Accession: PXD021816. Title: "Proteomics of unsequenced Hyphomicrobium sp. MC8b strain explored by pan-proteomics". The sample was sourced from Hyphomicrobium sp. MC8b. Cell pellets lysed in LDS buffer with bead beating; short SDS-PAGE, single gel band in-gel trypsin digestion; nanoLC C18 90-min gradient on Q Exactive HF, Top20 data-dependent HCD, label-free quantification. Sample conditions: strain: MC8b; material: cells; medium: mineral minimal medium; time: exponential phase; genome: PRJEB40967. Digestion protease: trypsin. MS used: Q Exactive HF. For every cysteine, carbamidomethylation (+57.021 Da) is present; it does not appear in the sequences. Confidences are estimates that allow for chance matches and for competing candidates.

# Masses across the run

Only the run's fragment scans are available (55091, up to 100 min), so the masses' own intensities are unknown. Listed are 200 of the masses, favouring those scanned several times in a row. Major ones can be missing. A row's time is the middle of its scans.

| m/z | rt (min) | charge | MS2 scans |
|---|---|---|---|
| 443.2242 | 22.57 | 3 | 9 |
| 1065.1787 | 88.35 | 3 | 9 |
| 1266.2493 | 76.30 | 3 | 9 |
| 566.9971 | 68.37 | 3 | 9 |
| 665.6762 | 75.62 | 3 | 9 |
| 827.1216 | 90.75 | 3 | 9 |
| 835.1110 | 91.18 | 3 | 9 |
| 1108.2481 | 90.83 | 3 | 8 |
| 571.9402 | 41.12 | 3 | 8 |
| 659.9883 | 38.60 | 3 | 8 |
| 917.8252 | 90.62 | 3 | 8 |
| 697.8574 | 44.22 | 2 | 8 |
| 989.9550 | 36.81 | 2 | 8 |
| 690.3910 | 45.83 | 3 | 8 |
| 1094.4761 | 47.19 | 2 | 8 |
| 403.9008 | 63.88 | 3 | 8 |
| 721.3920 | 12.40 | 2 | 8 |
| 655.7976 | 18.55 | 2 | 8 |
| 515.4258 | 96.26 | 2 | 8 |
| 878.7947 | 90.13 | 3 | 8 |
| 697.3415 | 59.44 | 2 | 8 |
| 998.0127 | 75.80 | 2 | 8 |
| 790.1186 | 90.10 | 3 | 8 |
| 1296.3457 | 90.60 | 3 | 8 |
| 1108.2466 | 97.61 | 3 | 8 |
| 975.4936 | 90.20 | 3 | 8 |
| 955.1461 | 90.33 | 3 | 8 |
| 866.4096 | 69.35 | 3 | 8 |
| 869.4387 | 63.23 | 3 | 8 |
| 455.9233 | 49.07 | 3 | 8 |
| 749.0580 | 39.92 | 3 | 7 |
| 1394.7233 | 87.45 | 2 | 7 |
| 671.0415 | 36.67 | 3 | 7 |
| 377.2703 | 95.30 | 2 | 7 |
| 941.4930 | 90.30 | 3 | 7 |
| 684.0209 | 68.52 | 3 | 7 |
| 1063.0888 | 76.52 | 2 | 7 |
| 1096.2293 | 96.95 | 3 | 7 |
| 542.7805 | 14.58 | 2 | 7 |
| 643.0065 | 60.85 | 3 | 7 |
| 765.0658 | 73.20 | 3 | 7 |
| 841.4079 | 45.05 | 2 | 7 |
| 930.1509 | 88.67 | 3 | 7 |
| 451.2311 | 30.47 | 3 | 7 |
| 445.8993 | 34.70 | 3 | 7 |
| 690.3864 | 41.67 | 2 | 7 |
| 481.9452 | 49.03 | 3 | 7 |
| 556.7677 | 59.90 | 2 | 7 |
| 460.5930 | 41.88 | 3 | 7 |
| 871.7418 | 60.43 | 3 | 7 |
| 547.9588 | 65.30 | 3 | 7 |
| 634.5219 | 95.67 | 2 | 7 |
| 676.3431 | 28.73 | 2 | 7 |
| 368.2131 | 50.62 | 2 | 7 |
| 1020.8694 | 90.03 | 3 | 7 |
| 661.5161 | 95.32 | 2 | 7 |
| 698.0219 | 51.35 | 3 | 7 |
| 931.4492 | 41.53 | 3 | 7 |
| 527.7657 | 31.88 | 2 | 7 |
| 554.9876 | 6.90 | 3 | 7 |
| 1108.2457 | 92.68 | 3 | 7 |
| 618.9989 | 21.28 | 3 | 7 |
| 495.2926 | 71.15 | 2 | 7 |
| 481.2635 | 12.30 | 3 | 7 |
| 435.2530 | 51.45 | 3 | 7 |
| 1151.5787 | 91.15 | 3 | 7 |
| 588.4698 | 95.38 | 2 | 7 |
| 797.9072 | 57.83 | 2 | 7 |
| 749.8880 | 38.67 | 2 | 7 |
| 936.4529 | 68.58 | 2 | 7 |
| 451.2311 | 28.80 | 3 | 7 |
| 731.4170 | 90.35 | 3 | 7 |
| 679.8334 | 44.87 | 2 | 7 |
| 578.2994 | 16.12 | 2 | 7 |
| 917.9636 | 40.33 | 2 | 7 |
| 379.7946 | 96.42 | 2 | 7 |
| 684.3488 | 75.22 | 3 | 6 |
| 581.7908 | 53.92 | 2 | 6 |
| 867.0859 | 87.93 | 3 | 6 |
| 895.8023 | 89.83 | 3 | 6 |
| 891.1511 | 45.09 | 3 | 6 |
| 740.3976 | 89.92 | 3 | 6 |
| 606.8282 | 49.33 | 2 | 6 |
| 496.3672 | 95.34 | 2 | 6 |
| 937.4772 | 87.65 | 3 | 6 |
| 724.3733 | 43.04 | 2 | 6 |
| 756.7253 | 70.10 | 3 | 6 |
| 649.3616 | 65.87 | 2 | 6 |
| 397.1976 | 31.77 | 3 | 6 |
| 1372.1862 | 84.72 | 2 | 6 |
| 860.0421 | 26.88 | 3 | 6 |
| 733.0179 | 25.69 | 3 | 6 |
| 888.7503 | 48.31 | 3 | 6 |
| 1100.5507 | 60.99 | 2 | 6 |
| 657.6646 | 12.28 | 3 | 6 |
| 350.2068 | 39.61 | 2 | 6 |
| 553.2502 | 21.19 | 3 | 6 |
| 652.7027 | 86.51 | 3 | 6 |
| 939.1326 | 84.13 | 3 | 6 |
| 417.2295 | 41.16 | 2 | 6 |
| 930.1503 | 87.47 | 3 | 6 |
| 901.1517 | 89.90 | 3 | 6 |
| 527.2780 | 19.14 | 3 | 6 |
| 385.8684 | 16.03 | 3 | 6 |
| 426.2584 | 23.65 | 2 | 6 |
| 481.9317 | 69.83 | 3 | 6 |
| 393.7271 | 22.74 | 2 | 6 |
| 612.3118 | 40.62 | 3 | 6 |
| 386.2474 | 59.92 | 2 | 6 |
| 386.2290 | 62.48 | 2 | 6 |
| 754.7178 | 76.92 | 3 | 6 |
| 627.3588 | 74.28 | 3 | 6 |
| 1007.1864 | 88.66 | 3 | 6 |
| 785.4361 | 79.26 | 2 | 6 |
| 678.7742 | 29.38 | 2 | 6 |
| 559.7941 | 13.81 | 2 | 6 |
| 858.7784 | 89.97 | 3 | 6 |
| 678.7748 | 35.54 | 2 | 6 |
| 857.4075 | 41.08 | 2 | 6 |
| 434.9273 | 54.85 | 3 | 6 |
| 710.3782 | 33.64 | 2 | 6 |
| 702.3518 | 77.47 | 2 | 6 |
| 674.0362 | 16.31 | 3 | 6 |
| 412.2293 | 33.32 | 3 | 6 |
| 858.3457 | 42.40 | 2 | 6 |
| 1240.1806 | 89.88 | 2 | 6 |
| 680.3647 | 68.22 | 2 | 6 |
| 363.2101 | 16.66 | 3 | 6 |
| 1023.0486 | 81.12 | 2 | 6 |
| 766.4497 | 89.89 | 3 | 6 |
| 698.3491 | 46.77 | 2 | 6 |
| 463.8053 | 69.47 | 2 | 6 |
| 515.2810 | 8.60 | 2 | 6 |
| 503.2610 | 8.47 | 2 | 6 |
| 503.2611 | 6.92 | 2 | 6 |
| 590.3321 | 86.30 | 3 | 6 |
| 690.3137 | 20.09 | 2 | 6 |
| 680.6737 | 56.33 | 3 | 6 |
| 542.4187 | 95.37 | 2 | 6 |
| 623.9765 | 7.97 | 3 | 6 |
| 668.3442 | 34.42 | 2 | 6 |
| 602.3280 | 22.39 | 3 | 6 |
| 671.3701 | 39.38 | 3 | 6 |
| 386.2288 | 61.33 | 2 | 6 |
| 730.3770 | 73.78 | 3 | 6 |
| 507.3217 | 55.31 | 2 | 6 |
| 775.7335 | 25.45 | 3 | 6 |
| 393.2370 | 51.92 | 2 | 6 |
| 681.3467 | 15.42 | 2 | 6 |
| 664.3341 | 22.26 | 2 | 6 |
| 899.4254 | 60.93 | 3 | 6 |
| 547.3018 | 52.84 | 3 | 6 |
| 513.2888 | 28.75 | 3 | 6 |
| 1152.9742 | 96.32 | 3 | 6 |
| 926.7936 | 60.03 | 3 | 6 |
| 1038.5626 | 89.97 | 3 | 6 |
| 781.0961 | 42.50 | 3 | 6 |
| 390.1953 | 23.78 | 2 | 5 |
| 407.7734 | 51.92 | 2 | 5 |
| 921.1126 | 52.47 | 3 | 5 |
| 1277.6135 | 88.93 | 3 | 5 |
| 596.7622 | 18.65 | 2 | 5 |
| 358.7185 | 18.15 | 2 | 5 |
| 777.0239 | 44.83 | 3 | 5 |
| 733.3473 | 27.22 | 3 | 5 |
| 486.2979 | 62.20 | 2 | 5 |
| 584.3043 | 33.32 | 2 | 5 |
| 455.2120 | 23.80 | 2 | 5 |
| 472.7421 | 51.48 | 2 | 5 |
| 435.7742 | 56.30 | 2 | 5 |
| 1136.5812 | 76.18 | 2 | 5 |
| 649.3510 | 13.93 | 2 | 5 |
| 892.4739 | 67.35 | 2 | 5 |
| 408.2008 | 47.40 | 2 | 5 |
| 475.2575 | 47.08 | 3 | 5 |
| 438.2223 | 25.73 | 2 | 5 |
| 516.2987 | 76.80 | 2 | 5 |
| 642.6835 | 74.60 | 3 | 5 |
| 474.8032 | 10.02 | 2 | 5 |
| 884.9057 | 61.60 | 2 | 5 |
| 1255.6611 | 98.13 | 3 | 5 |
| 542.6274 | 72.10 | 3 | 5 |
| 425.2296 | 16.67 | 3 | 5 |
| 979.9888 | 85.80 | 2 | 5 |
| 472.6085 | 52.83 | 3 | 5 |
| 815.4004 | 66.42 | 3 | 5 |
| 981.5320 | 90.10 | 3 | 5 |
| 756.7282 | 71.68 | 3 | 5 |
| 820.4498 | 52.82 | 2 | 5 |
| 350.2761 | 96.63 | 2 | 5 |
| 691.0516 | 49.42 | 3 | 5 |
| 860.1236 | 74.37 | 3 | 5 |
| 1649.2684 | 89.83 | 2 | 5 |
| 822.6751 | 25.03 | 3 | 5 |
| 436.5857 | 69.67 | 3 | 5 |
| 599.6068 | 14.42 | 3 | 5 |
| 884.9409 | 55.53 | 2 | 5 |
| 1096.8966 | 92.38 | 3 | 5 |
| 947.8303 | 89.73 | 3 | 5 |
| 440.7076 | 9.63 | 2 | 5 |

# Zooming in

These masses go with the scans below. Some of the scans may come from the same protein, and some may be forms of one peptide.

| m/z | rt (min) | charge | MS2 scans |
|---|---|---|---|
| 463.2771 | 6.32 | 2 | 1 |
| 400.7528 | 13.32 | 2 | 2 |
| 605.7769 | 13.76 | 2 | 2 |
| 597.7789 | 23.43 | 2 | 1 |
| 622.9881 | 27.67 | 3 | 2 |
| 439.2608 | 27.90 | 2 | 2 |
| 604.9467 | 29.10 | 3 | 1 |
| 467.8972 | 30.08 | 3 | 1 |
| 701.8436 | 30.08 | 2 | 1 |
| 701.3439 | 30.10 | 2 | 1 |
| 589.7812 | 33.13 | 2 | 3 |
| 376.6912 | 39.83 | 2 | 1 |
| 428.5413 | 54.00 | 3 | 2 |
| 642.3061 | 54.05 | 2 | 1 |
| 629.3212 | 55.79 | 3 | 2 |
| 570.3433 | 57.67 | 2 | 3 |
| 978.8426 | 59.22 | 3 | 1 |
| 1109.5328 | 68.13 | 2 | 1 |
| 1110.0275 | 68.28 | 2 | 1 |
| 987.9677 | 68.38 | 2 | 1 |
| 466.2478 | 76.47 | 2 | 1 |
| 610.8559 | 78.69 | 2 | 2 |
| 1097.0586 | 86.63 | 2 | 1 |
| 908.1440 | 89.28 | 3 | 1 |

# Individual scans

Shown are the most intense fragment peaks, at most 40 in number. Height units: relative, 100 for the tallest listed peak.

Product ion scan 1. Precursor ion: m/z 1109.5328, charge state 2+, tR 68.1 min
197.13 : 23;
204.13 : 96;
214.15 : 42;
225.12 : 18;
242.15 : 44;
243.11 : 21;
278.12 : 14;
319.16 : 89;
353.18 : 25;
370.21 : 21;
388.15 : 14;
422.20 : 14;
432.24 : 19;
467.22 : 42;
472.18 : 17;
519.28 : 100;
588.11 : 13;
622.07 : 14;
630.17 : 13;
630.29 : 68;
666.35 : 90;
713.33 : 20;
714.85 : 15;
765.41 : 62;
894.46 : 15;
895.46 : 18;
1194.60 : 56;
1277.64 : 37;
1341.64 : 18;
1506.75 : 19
Matched peaks: y2 204.13 | y3 319.16 | y4 432.24 | y5 519.28 | y6 666.35 | y7 765.41 | y8 894.46 | int. LQ-CO 214.15 | int. LQ 242.15 | int. QN 243.11 | int. NY 278.12 | y8 M+1 895.46
Sequence: NLQNYTQM[Oxidation]GGSLEVFSLDGK picked at isotope +1 (0.85)

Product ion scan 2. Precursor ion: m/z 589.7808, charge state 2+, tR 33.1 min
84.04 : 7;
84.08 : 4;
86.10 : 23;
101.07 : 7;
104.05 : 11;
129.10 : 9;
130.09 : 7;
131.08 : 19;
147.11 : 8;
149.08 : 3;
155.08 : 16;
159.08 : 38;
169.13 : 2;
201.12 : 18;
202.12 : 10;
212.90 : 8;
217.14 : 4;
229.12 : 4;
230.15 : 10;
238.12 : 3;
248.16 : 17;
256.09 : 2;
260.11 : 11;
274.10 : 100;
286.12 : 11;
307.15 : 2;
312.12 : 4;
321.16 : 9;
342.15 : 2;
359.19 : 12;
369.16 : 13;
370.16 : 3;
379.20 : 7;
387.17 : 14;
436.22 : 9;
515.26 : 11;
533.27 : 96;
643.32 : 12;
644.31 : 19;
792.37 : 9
Matched peaks: y1 147.11 | y2 248.16 | y3 379.20 | y4 436.22 | y5 533.27 | y7 792.37 | b2 159.08 | b3 274.10 | y1-H2O 129.10 | y1-NH3 130.09 | y2-H2O 230.15 | y5-H2O 515.26 | y6-H2O 643.32 | y6-NH3 644.31 | b3-H2O 256.09 | a2 131.08 | int. PG 155.08 | int. DI-CO 201.12 | int. DI 229.12 | int. MQ 260.11 | int. PGM 286.12 | int. PGMT 387.17 | imm Q-NH3 84.04 | imm K-NH3 84.08 | imm L/I 86.10 | imm Q 101.07 | imm M 104.05
Sequence: TGDIMQPGMTK (0.99)

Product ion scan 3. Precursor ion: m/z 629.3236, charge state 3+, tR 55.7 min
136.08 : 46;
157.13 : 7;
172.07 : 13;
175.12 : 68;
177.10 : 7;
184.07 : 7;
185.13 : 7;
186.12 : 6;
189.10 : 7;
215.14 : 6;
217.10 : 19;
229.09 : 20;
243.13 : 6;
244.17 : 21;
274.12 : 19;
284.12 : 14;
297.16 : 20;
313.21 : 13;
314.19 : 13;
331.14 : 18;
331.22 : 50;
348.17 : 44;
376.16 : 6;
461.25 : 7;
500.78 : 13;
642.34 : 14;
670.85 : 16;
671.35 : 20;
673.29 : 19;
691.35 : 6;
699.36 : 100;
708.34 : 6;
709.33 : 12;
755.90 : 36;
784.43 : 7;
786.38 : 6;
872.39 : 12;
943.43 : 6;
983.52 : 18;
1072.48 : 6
Matched peaks: y1 175.12 | y2 331.22 | y8 2+ 500.78 | y11 2+ 642.34 | y12 2+ 670.85 | y13 2+ 699.36 | y14 2+ 755.90 | b3 172.07 | b4 229.09 | b5 376.16 | y2-H2O 313.21 | y2-NH3 314.19 | y5-NH3 671.35 | y6-NH3 784.43 | y8-NH3 983.52 | a5 348.17 | int. IE-CO 215.14 | int. IE 243.13 | int. PGE 284.12
Sequence: GGGGFLGGPGEAQIELDRR (0.99)

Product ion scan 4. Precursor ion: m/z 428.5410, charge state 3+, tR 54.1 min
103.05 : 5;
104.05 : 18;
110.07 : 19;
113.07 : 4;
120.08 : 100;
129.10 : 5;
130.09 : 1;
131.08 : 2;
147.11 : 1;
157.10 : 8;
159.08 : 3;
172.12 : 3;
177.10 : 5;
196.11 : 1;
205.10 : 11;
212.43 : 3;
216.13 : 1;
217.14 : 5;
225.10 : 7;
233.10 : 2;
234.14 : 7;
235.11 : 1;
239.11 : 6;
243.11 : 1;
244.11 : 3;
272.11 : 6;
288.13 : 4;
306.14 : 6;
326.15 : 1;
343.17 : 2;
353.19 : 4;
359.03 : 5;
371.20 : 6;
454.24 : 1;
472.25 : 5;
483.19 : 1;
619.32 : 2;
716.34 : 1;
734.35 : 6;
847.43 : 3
Matched peaks: y1 147.11 | y2 234.14 | y3 371.20 | y4 472.25 | y5 619.32 | y6 734.35 | y7 847.43 | b2 205.10 | b3 306.14 | y1-H2O 129.10 | y1-NH3 130.09 | y2-H2O 216.13 | y3-H2O 353.19 | y4-H2O 454.24 | b3-H2O 288.13 | a2 177.10 | int. GT-CO 131.08 | int. GT 159.08 | int. HS 225.10 | int. TM 233.10 | int. TH 239.11 | int. THS 326.15 | imm M 104.05 | imm H 110.07 | imm F 120.08
Sequence: FGTMLDFTHSK (0.99)

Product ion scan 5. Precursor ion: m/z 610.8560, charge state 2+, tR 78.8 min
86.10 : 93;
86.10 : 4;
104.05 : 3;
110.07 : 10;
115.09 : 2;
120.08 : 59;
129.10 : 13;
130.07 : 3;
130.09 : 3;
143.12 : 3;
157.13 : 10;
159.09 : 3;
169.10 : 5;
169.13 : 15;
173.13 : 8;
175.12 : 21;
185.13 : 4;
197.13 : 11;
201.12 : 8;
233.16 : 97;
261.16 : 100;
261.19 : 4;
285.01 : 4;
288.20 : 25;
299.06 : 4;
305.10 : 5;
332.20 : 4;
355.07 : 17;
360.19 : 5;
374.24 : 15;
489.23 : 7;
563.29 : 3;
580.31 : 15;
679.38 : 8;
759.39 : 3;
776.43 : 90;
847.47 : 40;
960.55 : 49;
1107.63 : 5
Matched peaks: y1 175.12 | y2 288.20 | y4 580.31 | y5 679.38 | y6 776.43 | y7 847.47 | y8 960.55 | y9 1107.63 | b2 261.16 | b3 374.24 | a2 233.16 | int. LA-CO 157.13 | int. AP 169.10 | int. PV-CO 169.13 | int. LA 185.13 | int. PV 197.13 | int. FLA 332.20 | int. PVY 360.19 | imm L/I 86.10 | imm F 120.08
Sequence: IFLAPVYELR (0.99)

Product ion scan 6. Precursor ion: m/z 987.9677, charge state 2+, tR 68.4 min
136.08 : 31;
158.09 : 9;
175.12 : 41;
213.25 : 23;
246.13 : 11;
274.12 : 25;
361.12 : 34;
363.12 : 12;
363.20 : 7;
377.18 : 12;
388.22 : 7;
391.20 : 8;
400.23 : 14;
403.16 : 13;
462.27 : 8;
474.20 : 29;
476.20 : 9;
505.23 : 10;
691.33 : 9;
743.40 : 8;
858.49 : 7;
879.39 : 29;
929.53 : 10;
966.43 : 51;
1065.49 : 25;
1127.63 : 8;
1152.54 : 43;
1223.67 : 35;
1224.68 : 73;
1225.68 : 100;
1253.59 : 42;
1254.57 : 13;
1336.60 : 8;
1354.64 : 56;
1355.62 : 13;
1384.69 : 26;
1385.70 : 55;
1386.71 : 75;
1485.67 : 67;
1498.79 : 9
Matched peaks: y1 175.12 | y3 377.18 | y4 505.23 | y6 691.33 | y8 879.39 | y9 966.43 | y10 1065.49 | y11 1152.54 | y12 1253.59 | y13 1354.64 | y14 1485.67 | b4 391.20 | y1-NH3 158.09 | y13-H2O 1336.60 | a4 363.20 | imm Y 136.08
Sequence: GLYGVMTTSVSGMSVQSDR (0.99)

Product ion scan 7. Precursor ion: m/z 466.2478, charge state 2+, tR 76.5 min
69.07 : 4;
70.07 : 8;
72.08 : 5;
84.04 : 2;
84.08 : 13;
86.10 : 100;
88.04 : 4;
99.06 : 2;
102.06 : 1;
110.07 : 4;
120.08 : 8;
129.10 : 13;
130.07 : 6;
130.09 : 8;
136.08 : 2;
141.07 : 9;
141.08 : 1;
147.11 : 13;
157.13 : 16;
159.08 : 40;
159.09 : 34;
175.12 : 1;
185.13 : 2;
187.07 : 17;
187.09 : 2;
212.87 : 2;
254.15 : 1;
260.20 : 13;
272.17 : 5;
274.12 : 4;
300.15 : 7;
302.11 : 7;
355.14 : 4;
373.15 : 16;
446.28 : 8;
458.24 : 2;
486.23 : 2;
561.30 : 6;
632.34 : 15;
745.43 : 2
Matched peaks: y1 147.11 | y2 260.20 | y3 446.28 | y4 561.30 | y5 632.34 | y6 745.43 | b2 187.07 | b3 300.15 | y1-H2O 129.10 | y1-NH3 130.09 | a1 88.04 | a2 159.08 | int. AI-CO 157.13 | int. AI 185.13 | int. DW-CO 274.12 | int. DW 302.11 | int. ADW 373.15 | imm K-NH3 84.08 | imm L/I 86.10 | imm W 159.09
Sequence: DAIADWLK (0.99)

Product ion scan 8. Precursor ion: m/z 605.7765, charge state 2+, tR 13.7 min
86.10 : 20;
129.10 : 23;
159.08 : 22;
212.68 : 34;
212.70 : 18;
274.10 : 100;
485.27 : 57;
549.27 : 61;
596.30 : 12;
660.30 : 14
Matched peaks: y5 549.27 | b2 159.08 | b3 274.10 | y1-H2O 129.10 | y5-CH4SO 485.27 | y6-NH3 660.30 | imm L/I 86.10
Sequence: TGDIM[Oxidation]QPGM[Oxidation]TK (0.90)

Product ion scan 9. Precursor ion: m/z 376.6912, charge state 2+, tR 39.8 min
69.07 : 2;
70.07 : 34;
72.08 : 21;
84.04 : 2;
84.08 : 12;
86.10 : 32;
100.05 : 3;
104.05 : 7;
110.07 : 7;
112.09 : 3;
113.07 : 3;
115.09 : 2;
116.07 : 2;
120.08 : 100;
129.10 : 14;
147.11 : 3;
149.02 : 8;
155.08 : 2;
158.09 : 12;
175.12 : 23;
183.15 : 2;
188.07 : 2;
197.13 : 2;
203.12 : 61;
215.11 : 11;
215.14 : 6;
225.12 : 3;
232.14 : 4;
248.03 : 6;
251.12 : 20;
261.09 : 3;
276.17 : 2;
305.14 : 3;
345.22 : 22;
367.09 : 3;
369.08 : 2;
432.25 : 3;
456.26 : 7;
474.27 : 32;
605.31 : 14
Matched peaks: -
Sequence: no peptide assigned

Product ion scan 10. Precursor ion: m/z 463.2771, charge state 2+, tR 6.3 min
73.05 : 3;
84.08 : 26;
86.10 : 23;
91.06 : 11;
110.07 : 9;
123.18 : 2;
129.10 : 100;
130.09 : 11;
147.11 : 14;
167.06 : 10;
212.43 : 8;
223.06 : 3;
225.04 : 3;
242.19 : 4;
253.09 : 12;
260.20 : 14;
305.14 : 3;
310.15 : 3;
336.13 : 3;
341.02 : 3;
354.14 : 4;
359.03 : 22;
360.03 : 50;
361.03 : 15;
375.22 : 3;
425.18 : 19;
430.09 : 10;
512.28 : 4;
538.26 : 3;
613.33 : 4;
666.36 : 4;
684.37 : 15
Matched peaks: y1 147.11 | y2 260.20 | y3 375.22 | y4 512.28 | y5 613.33 | y6 684.37 | b2 242.19 | b6 666.36 | y1-H2O 129.10 | y1-NH3 130.09 | int. ATH 310.15 | int. THD-H2O 336.13 | int. THD 354.14 | int. ATHD 425.18 | imm K-NH3 84.08 | imm L/I 86.10 | imm H 110.07
Sequence: LKATHDLK (0.99)

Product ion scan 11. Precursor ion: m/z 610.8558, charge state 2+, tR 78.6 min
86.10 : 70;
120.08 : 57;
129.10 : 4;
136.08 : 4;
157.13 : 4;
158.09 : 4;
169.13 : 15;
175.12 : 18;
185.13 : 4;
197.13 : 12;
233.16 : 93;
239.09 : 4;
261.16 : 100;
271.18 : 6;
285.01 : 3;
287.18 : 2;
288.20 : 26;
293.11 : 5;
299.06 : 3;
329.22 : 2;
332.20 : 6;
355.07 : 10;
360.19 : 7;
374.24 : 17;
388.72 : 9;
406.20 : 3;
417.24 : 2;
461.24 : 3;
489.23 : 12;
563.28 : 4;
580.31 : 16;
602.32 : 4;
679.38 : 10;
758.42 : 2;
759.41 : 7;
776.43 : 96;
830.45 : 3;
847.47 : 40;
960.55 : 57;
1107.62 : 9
The same precursor as scan 5 and at about the same time. The peaks in common include that scan's y1, y2, y4, y5, y6, y7, y8 and y9.
Matched peaks: y1 175.12 | y2 288.20 | y3 417.24 | y4 580.31 | y5 679.38 | y6 776.43 | y6 2+ 388.72 | y7 847.47 | y8 960.55 | y9 1107.62 | b2 261.16 | b3 374.24 | y1-NH3 158.09 | y2-NH3 271.18 | y4-NH3 563.28 | y6-H2O 758.42 | y6-NH3 759.41 | a2 233.16 | int. LA-CO 157.13 | int. PV-CO 169.13 | int. LA 185.13 | int. PV 197.13 | int. YE 293.11 | int. FLA 332.20 | int. PVY 360.19 | int. YEL 406.20 | int. PVYE 489.23 | int. PVYEL 602.32 | imm L/I 86.10 | imm F 120.08 | imm Y 136.08
Sequence: IFLAPVYELR (0.99)

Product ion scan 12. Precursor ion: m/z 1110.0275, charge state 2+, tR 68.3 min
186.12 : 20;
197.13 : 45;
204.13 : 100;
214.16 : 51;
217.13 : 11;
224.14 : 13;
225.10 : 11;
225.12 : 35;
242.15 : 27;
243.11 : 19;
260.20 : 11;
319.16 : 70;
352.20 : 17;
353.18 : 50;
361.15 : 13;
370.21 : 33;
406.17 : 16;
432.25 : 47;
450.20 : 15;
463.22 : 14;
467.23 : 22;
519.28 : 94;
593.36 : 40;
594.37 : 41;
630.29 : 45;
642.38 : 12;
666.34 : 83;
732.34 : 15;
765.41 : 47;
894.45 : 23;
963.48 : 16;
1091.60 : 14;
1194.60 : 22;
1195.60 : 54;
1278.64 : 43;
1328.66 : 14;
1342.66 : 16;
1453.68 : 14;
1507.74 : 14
Matched peaks: y2 204.13 | y3 319.16 | y4 432.25 | y5 519.28 | y6 666.34 | y7 765.41 | y8 894.45 | y2-H2O 186.12 | int. QNY 406.17 | int. EVFS 463.22
Sequence: NLQNYTQM[Oxidation]GGSLEVFSLDGK picked at isotope +2 (0.35); NLQN[Deamidated]YTQM[Oxidation]GGSLEVFSLDGK picked at isotope +1 (0.25); N[Deamidated]LQNYTQM[Oxidation]GGSLEVFSLDGK picked at isotope +1 (0.20); NLQNYTQ[Deamidated]M[Oxidation]GGSLEVFSLDGK picked at isotope +1 (0.05)
The 1 Da shift has two readings: isotope or deamidation.

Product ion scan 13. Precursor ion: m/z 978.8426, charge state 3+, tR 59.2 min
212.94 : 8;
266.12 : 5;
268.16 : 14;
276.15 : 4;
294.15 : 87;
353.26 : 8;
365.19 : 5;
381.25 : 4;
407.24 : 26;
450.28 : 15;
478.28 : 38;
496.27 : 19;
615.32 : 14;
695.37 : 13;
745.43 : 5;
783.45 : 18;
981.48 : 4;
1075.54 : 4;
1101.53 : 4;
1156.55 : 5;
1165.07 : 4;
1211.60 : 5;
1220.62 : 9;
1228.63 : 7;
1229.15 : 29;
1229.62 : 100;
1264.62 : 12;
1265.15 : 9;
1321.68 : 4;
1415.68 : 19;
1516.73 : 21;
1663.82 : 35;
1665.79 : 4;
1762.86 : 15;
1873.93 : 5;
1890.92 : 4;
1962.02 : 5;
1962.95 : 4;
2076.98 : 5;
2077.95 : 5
Matched peaks: y6 783.45 | y8 1075.54 | y10 1229.62 | y10 2+ 615.32 | y12 1415.68 | y13 1516.73 | y14 1663.82 | y15 1762.86 | y16 1890.92 | y17 2+ 981.48 | y18 2076.98 | y23 2+ 1264.62 | b3 294.15 | b4 407.24 | b5 478.28 | b8 745.43 | y10-H2O 1211.60 | y16-NH3 1873.93 | y22-NH3 2+ 1220.62 | b3-H2O 276.15 | a5 450.28 | int. PGL 268.16 | int. VLAP 381.25 | int. PGLID 496.27
Sequence: GHVLAPGLIDAQVFTGEPGYEHRETLK (0.99)

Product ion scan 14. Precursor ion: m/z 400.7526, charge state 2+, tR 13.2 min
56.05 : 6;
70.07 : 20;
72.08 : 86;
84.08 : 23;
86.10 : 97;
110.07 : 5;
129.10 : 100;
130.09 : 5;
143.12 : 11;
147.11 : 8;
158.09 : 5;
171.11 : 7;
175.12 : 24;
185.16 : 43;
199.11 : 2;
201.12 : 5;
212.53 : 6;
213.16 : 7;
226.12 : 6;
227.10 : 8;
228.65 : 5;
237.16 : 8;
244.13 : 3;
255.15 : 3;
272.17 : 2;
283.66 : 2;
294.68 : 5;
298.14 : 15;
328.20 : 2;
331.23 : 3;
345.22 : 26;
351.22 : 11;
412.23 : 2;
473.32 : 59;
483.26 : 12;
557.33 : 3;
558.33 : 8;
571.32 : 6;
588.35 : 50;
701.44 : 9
Matched peaks: y1 175.12 | y3 345.22 | y4 473.32 | y4 2+ 237.16 | y5 588.35 | y5 2+ 294.68 | y6 701.44 | y6 2+ 351.22 | b2 213.16 | y1-NH3 158.09 | y3-NH3 328.20 | y4-NH3 2+ 228.65 | y5-NH3 571.32 | a2 185.16 | int. GL-CO 143.12 | int. GL 171.11 | int. DK 244.13 | imm V 72.08 | imm K-NH3 84.08 | imm L/I 86.10
Sequence: VLDKGLR (0.85)

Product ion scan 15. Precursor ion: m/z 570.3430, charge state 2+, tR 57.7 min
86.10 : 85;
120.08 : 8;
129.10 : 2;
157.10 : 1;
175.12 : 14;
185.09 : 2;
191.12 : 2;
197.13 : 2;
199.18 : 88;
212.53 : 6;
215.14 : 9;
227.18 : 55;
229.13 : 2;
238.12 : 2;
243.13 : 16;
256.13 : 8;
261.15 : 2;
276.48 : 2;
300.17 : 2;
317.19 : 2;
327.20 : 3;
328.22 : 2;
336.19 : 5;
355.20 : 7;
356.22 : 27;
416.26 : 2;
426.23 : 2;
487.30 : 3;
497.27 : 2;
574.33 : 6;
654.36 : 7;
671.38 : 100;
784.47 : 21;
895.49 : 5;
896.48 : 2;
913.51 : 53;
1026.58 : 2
Matched peaks: y1 175.12 | y3 317.19 | y4 416.26 | y5 487.30 | y6 574.33 | y7 671.38 | y7 2+ 336.19 | y8 784.47 | y9 913.51 | y10 1026.58 | b2 227.18 | b3 356.22 | y2-NH3 229.13 | y3-NH3 300.17 | y7-NH3 654.36 | y9-NH3 896.48 | a2 199.18 | a3 328.22 | int. PS-CO 157.10 | int. PS 185.09 | int. IE-CO 215.14 | int. PSA-H2O 238.12 | int. IE 243.13 | int. PSA 256.13 | int. PSAV 355.20 | int. PSAVA 426.23 | int. PSAVAA 497.27 | imm L/I 86.10
Sequence: IIELPSAVAAR (0.99)

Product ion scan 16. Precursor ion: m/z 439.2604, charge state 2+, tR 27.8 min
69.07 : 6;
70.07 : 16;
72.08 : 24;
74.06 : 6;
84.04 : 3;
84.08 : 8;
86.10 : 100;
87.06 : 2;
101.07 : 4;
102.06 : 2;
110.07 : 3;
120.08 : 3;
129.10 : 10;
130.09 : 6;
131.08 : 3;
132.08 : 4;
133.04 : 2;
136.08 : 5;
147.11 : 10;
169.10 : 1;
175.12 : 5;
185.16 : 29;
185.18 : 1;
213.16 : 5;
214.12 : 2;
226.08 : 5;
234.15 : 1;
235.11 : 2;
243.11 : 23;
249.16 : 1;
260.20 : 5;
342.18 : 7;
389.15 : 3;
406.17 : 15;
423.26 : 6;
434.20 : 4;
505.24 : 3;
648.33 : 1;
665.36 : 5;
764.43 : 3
Matched peaks: y1 147.11 | y2 260.20 | y3 423.26 | y5 665.36 | y6 764.43 | b2 213.16 | y1-H2O 129.10 | y1-NH3 130.09 | y5-NH3 648.33 | a2 185.16 | int. VN 214.12 | int. NQ 243.11 | int. VNQ 342.18 | int. NQY 406.17 | int. VNQY 505.24 | imm V 72.08 | imm Q-NH3 84.04 | imm K-NH3 84.08 | imm L/I 86.10 | imm N 87.06 | imm Q 101.07 | imm Y 136.08
Sequence: IVNQYIK (0.99)

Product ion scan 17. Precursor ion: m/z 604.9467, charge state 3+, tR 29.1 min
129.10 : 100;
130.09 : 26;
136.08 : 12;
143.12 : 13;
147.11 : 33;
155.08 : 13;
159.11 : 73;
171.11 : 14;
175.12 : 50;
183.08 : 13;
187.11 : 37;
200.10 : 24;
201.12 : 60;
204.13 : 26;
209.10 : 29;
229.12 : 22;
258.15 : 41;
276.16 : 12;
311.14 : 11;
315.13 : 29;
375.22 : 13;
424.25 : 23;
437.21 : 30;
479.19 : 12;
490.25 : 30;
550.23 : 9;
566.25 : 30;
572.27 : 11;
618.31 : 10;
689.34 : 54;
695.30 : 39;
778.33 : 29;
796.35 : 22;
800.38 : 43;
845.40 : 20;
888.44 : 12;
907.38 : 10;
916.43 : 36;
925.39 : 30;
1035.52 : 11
Matched peaks: y1 147.11 | y2 276.16 | y3 375.22 | y4 490.25 | y5 618.31 | y6 689.34 | y8 888.44 | b2 229.12 | b4 437.21 | b5 566.25 | b6 695.30 | b7 796.35 | b8 925.39 | y1-H2O 129.10 | y1-NH3 130.09 | y2-H2O 258.15 | y7-NH3 800.38 | b7-H2O 778.33 | b8-H2O 907.38 | a2 201.12 | int. AQ 200.10 | int. AH 209.10 | int. AQD 315.13
Sequence: DIAHEETEAQAQDVEK (0.99)

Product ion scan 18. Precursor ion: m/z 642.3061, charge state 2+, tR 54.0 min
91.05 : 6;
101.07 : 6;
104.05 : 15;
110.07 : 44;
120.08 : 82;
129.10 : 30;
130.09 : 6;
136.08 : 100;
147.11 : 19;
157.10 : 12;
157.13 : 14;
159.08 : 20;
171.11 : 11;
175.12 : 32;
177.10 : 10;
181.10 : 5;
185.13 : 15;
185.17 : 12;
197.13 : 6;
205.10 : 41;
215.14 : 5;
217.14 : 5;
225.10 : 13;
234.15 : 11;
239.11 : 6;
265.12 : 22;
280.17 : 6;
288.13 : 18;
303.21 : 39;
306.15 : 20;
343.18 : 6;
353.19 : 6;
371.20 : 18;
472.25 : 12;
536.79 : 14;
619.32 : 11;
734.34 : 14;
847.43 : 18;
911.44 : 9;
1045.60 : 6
The same neutral mass as scan 4, in a different charge state and at about the same time. Recurring here: that scan's b3, y1, y2, y3, y4, y5, y6 and y7.
Matched peaks: y1 147.11 | y2 234.15 | y3 371.20 | y4 472.25 | y5 619.32 | y6 734.34 | y7 847.43 | b2 205.10 | b3 306.15 | y1-H2O 129.10 | y1-NH3 130.09 | y3-H2O 353.19 | b3-H2O 288.13 | a2 177.10 | int. GT 159.08 | int. HS 225.10 | int. TH 239.11 | imm M 104.05 | imm H 110.07 | imm F 120.08
Sequence: FGTMLDFTHSK (0.99)

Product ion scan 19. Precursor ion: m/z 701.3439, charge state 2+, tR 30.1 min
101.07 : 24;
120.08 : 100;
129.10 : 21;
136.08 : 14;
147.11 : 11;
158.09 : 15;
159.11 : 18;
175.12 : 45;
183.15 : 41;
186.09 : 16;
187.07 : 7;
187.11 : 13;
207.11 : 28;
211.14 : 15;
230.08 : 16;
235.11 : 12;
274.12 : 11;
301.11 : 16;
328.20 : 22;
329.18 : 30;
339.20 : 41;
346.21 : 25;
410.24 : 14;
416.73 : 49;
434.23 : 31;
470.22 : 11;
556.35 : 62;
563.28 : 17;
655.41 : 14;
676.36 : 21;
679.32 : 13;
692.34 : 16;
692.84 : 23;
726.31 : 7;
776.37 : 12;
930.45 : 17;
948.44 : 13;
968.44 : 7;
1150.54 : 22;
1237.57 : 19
Matched peaks: y1 175.12 | y4 434.23 | y5 563.28 | y6 676.36 | y7 2+ 416.73 | b2 235.11 | b6 726.31 | b8 968.44 | y1-NH3 158.09 | y10-NH3 1150.54 | y11-NH3 1237.57 | b3-H2O 274.12 | a2 207.11 | precursor-H2O 2+ 692.34 | imm F 120.08 | imm Y 136.08 | precursor-H2O 2+ M+1 692.84
Sequence: FSGYDRIETGTR (0.99)

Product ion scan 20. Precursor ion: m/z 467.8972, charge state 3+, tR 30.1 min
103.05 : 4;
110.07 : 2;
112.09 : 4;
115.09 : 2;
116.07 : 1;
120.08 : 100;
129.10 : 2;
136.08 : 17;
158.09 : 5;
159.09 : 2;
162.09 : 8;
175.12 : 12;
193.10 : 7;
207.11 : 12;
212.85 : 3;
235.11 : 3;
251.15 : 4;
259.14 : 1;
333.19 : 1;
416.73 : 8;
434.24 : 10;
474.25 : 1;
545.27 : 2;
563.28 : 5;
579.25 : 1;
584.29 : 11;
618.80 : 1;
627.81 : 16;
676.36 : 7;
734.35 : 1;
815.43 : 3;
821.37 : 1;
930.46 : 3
Same neutral mass as scan 19, at another charge and at about the same time. The peaks in common include scan 19's b2, y1, y4, y5, y6 and y7 2+.
Matched peaks: y1 175.12 | y3 333.19 | y4 434.24 | y5 563.28 | y6 676.36 | y7 2+ 416.73 | y8 2+ 474.25 | y10 2+ 584.29 | y11 2+ 627.81 | b2 235.11 | y1-NH3 158.09 | y2-NH3 259.14 | y5-H2O 545.27 | y7-NH3 815.43 | y8-NH3 930.46 | y11-H2O 2+ 618.80 | a2 207.11 | imm R-NH3 112.09 | imm F 120.08 | imm Y 136.08
Sequence: FSGYDRIETGTR (0.99)

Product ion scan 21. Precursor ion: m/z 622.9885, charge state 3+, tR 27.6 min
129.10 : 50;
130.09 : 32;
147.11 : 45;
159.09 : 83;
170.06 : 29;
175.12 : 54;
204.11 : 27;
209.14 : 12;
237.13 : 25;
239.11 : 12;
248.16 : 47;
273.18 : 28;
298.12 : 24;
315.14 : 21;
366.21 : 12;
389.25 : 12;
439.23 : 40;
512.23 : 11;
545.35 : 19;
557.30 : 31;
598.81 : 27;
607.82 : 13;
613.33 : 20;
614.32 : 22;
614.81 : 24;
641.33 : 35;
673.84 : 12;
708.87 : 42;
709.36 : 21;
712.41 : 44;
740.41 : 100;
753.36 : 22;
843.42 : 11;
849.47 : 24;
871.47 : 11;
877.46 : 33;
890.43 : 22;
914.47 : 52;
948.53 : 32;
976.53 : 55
Matched peaks: y1 147.11 | y2 248.16 | y7 753.36 | b6 641.33 | b7 740.41 | b8 877.46 | b8 2+ 439.23 | b9 976.53 | b10 2+ 557.30 | b11 2+ 607.82 | y1-H2O 129.10 | y1-NH3 130.09 | b11-H2O 2+ 598.81 | a6 613.33 | a7 712.41 | a8 849.47 | a9 948.53 | int. VH-CO 209.14 | int. VH 237.13 | int. HT 239.11
Sequence: ARDNALVHVHTMAAMTK picked at isotope +1 (0.99)

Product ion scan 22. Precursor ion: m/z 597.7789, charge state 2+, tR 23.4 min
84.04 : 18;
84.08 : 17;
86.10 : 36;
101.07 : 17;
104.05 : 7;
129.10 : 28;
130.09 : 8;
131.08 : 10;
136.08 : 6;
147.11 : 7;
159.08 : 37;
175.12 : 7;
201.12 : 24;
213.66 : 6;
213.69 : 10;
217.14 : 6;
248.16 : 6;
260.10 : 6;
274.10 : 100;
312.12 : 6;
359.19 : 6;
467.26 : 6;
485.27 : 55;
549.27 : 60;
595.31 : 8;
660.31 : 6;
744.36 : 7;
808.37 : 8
Against scan 8, the neutral mass is about 16.00 Da lighter. The peaks in common include scan 8's b2, b3 and y5.
Matched peaks: y1 147.11 | y2 248.16 | y5 549.27 | y7 808.37 | b2 159.08 | b3 274.10 | y1-H2O 129.10 | y1-NH3 130.09 | y5-CH4SO 485.27 | y6-NH3 660.31 | y7-CH4SO 744.36 | a2 131.08 | int. MQ 260.10 | imm Q-NH3 84.04 | imm K-NH3 84.08 | imm L/I 86.10 | imm Q 101.07 | imm M 104.05
Sequence: TGDIMQPGM[Oxidation]TK (0.98)

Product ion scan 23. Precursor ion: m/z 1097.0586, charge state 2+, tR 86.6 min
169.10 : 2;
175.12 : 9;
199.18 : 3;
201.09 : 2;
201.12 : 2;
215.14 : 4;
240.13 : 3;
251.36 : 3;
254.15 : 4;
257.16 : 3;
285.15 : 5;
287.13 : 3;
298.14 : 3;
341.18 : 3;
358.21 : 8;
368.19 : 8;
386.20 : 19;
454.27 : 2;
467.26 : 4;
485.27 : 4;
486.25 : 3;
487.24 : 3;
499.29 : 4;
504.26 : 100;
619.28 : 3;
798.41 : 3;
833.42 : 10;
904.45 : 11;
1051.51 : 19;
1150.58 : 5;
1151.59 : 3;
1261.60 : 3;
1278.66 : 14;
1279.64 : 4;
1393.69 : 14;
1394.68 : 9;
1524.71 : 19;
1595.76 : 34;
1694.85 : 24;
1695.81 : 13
Matched peaks: y1 175.12 | y4 504.26 | y5 619.28 | y7 833.42 | y8 904.45 | y9 1051.51 | y10 1150.58 | y11 1278.66 | y12 1393.69 | y13 1524.71 | y14 1595.76 | y15 1694.85 | b2 215.14 | b6 499.29 | y4-H2O 486.25 | y4-NH3 487.24 | y11-NH3 1261.60 | b3-H2O 254.15 | int. GAGV 285.15 | int. TGAG 287.13
Sequence: ITGAGVVAMDQVFATLDPTMR (0.99)

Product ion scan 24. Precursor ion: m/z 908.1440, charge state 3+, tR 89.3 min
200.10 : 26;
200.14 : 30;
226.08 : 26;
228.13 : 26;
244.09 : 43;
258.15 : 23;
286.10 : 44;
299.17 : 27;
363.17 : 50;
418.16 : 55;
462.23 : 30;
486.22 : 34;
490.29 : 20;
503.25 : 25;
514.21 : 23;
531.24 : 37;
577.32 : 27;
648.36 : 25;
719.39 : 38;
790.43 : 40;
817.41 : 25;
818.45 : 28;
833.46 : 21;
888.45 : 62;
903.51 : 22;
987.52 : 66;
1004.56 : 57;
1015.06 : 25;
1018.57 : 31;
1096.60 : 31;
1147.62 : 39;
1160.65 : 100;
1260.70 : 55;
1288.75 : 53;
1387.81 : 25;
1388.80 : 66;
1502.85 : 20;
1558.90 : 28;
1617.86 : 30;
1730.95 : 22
Matched peaks: y4 490.29 | y5 577.32 | y6 648.36 | y7 719.39 | y8 790.43 | y9 903.51 | y10 1004.56 | y12 1160.65 | y13 1288.75 | y14 1387.81 | y15 1502.85 | y16 1617.86 | y17 1730.95 | y20 2+ 1015.06 | y21 2+ 1096.60 | b4 418.16 | b5 531.24 | y2-H2O 258.15 | b3-H2O 286.10 | b5-NH3 514.21 | a5 503.25 | int. AQ 200.10 | int. NI-CO 200.14 | int. EN-H2O 226.08 | int. NI 228.13 | int. EN 244.09 | int. AQV 299.17 | int. YAQ 363.17 | int. NIYA 462.23
Sequence: SSENIYAQVIDDVKGVTLAAASTLEK (0.99)

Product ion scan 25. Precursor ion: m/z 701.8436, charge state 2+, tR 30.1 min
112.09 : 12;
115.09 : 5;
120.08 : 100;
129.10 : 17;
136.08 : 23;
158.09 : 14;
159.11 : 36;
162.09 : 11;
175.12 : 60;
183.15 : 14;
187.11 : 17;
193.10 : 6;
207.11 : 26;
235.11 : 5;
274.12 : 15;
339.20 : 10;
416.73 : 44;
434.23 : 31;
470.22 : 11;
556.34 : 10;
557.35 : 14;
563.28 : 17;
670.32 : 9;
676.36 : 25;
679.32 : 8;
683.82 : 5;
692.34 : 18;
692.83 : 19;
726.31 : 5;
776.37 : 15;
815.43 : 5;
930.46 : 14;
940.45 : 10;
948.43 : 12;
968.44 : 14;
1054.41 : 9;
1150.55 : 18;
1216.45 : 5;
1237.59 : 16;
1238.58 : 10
Matched peaks: y1 175.12 | y4 434.23 | y5 563.28 | y6 676.36 | y7 2+ 416.73 | b2 235.11 | b6 726.31 | b8 968.44 | y1-NH3 158.09 | y7-NH3 815.43 | y8-NH3 930.46 | y10-NH3 1150.55 | y11-NH3 1237.59 | b3-H2O 274.12 | a2 207.11 | a8 940.45 | precursor-H2O 2+ 692.34 | precursor-NH3 2+ 692.83 | imm R-NH3 112.09 | imm F 120.08 | imm Y 136.08
Sequence: FSGYDRIETGTR picked at isotope +1 (0.99)

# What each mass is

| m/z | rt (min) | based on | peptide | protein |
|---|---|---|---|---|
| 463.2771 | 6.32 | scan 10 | LKATHDLK | YfdX protein (A0A1I7N219) |
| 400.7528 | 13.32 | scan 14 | VLDKGLR | leuB |
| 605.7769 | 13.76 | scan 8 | TGDIM[Oxidation]QPGM[Oxidation]TK | leuB |
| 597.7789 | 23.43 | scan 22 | TGDIMQPGM[Oxidation]TK | leuB |
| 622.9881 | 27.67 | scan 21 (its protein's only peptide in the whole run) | ARDNALVHVHTMAAMTK picked at isotope +1 | Dihydroorotase (N0B8U2) (rests on one peptide) |
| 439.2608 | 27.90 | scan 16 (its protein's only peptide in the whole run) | IVNQYIK | secB (rests on one peptide) |
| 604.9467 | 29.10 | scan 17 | DIAHEETEAQAQDVEK | hflX |
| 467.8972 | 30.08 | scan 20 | FSGYDRIETGTR | lptD |
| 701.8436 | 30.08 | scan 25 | FSGYDRIETGTR picked at isotope +1 | lptD |
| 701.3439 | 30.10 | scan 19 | FSGYDRIETGTR | lptD |
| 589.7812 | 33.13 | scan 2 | TGDIMQPGMTK | leuB |
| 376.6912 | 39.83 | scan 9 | unassigned | - |
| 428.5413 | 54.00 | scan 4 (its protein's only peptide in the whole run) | FGTMLDFTHSK | Lipid A oxidase (N0AZZ7) (rests on one peptide) |
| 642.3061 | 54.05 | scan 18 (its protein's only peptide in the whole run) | FGTMLDFTHSK | Lipid A oxidase (N0AZZ7) (rests on one peptide) |
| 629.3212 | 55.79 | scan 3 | GGGGFLGGPGEAQIELDRR | hflX |
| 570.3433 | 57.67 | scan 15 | IIELPSAVAAR | - |
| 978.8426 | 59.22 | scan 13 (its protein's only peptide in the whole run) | GHVLAPGLIDAQVFTGEPGYEHRETLK | Dihydroorotase (N0B8U2) (rests on one peptide) |
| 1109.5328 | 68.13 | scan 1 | NLQNYTQM[Oxidation]GGSLEVFSLDGK picked at isotope +1 | - |
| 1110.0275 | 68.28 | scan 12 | NLQNYTQM[Oxidation]GGSLEVFSLDGK picked at isotope +2 (uncertain) | - |
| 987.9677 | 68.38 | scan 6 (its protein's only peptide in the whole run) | GLYGVMTTSVSGMSVQSDR | Flagellar hook protein FlgE (A0A1I7NRE6) (rests on one peptide) |
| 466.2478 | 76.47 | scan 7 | DAIADWLK | YfdX protein (A0A1I7N219) |
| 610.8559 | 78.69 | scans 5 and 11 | IFLAPVYELR | - |
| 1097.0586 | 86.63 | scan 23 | ITGAGVVAMDQVFATLDPTMR | hflX |
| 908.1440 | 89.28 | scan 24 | SSENIYAQVIDDVKGVTLAAASTLEK | - |

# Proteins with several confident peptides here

- Scans 2, 8, 14 and 22: 2 peptides of 3-isopropylmalate dehydrogenase (leuB, N0B7P7, Hyphomicrobium denitrificans). These scans cover residues 335-352 of its 371 residues.
- Scans 3, 17 and 23: 3 peptides of GTPase HflX (hflX, A0A1I7NWG1, Hyphomicrobium facile). These scans cover residues 188-206, 258-278 and 326-341 of its 472 residues.
- Scans 7 and 10: 2 peptides of YfdX protein (SAMN04488557_1065, A0A1I7N219, Hyphomicrobium facile). These scans cover residues 33-40 and 377-384 of its 446 residues.
- Scans 13 and 21: 2 peptides of Dihydroorotase (HYPDE_35178, N0B8U2, Hyphomicrobium denitrificans). These scans cover residues 64-90 and 127-143 of its 444 residues.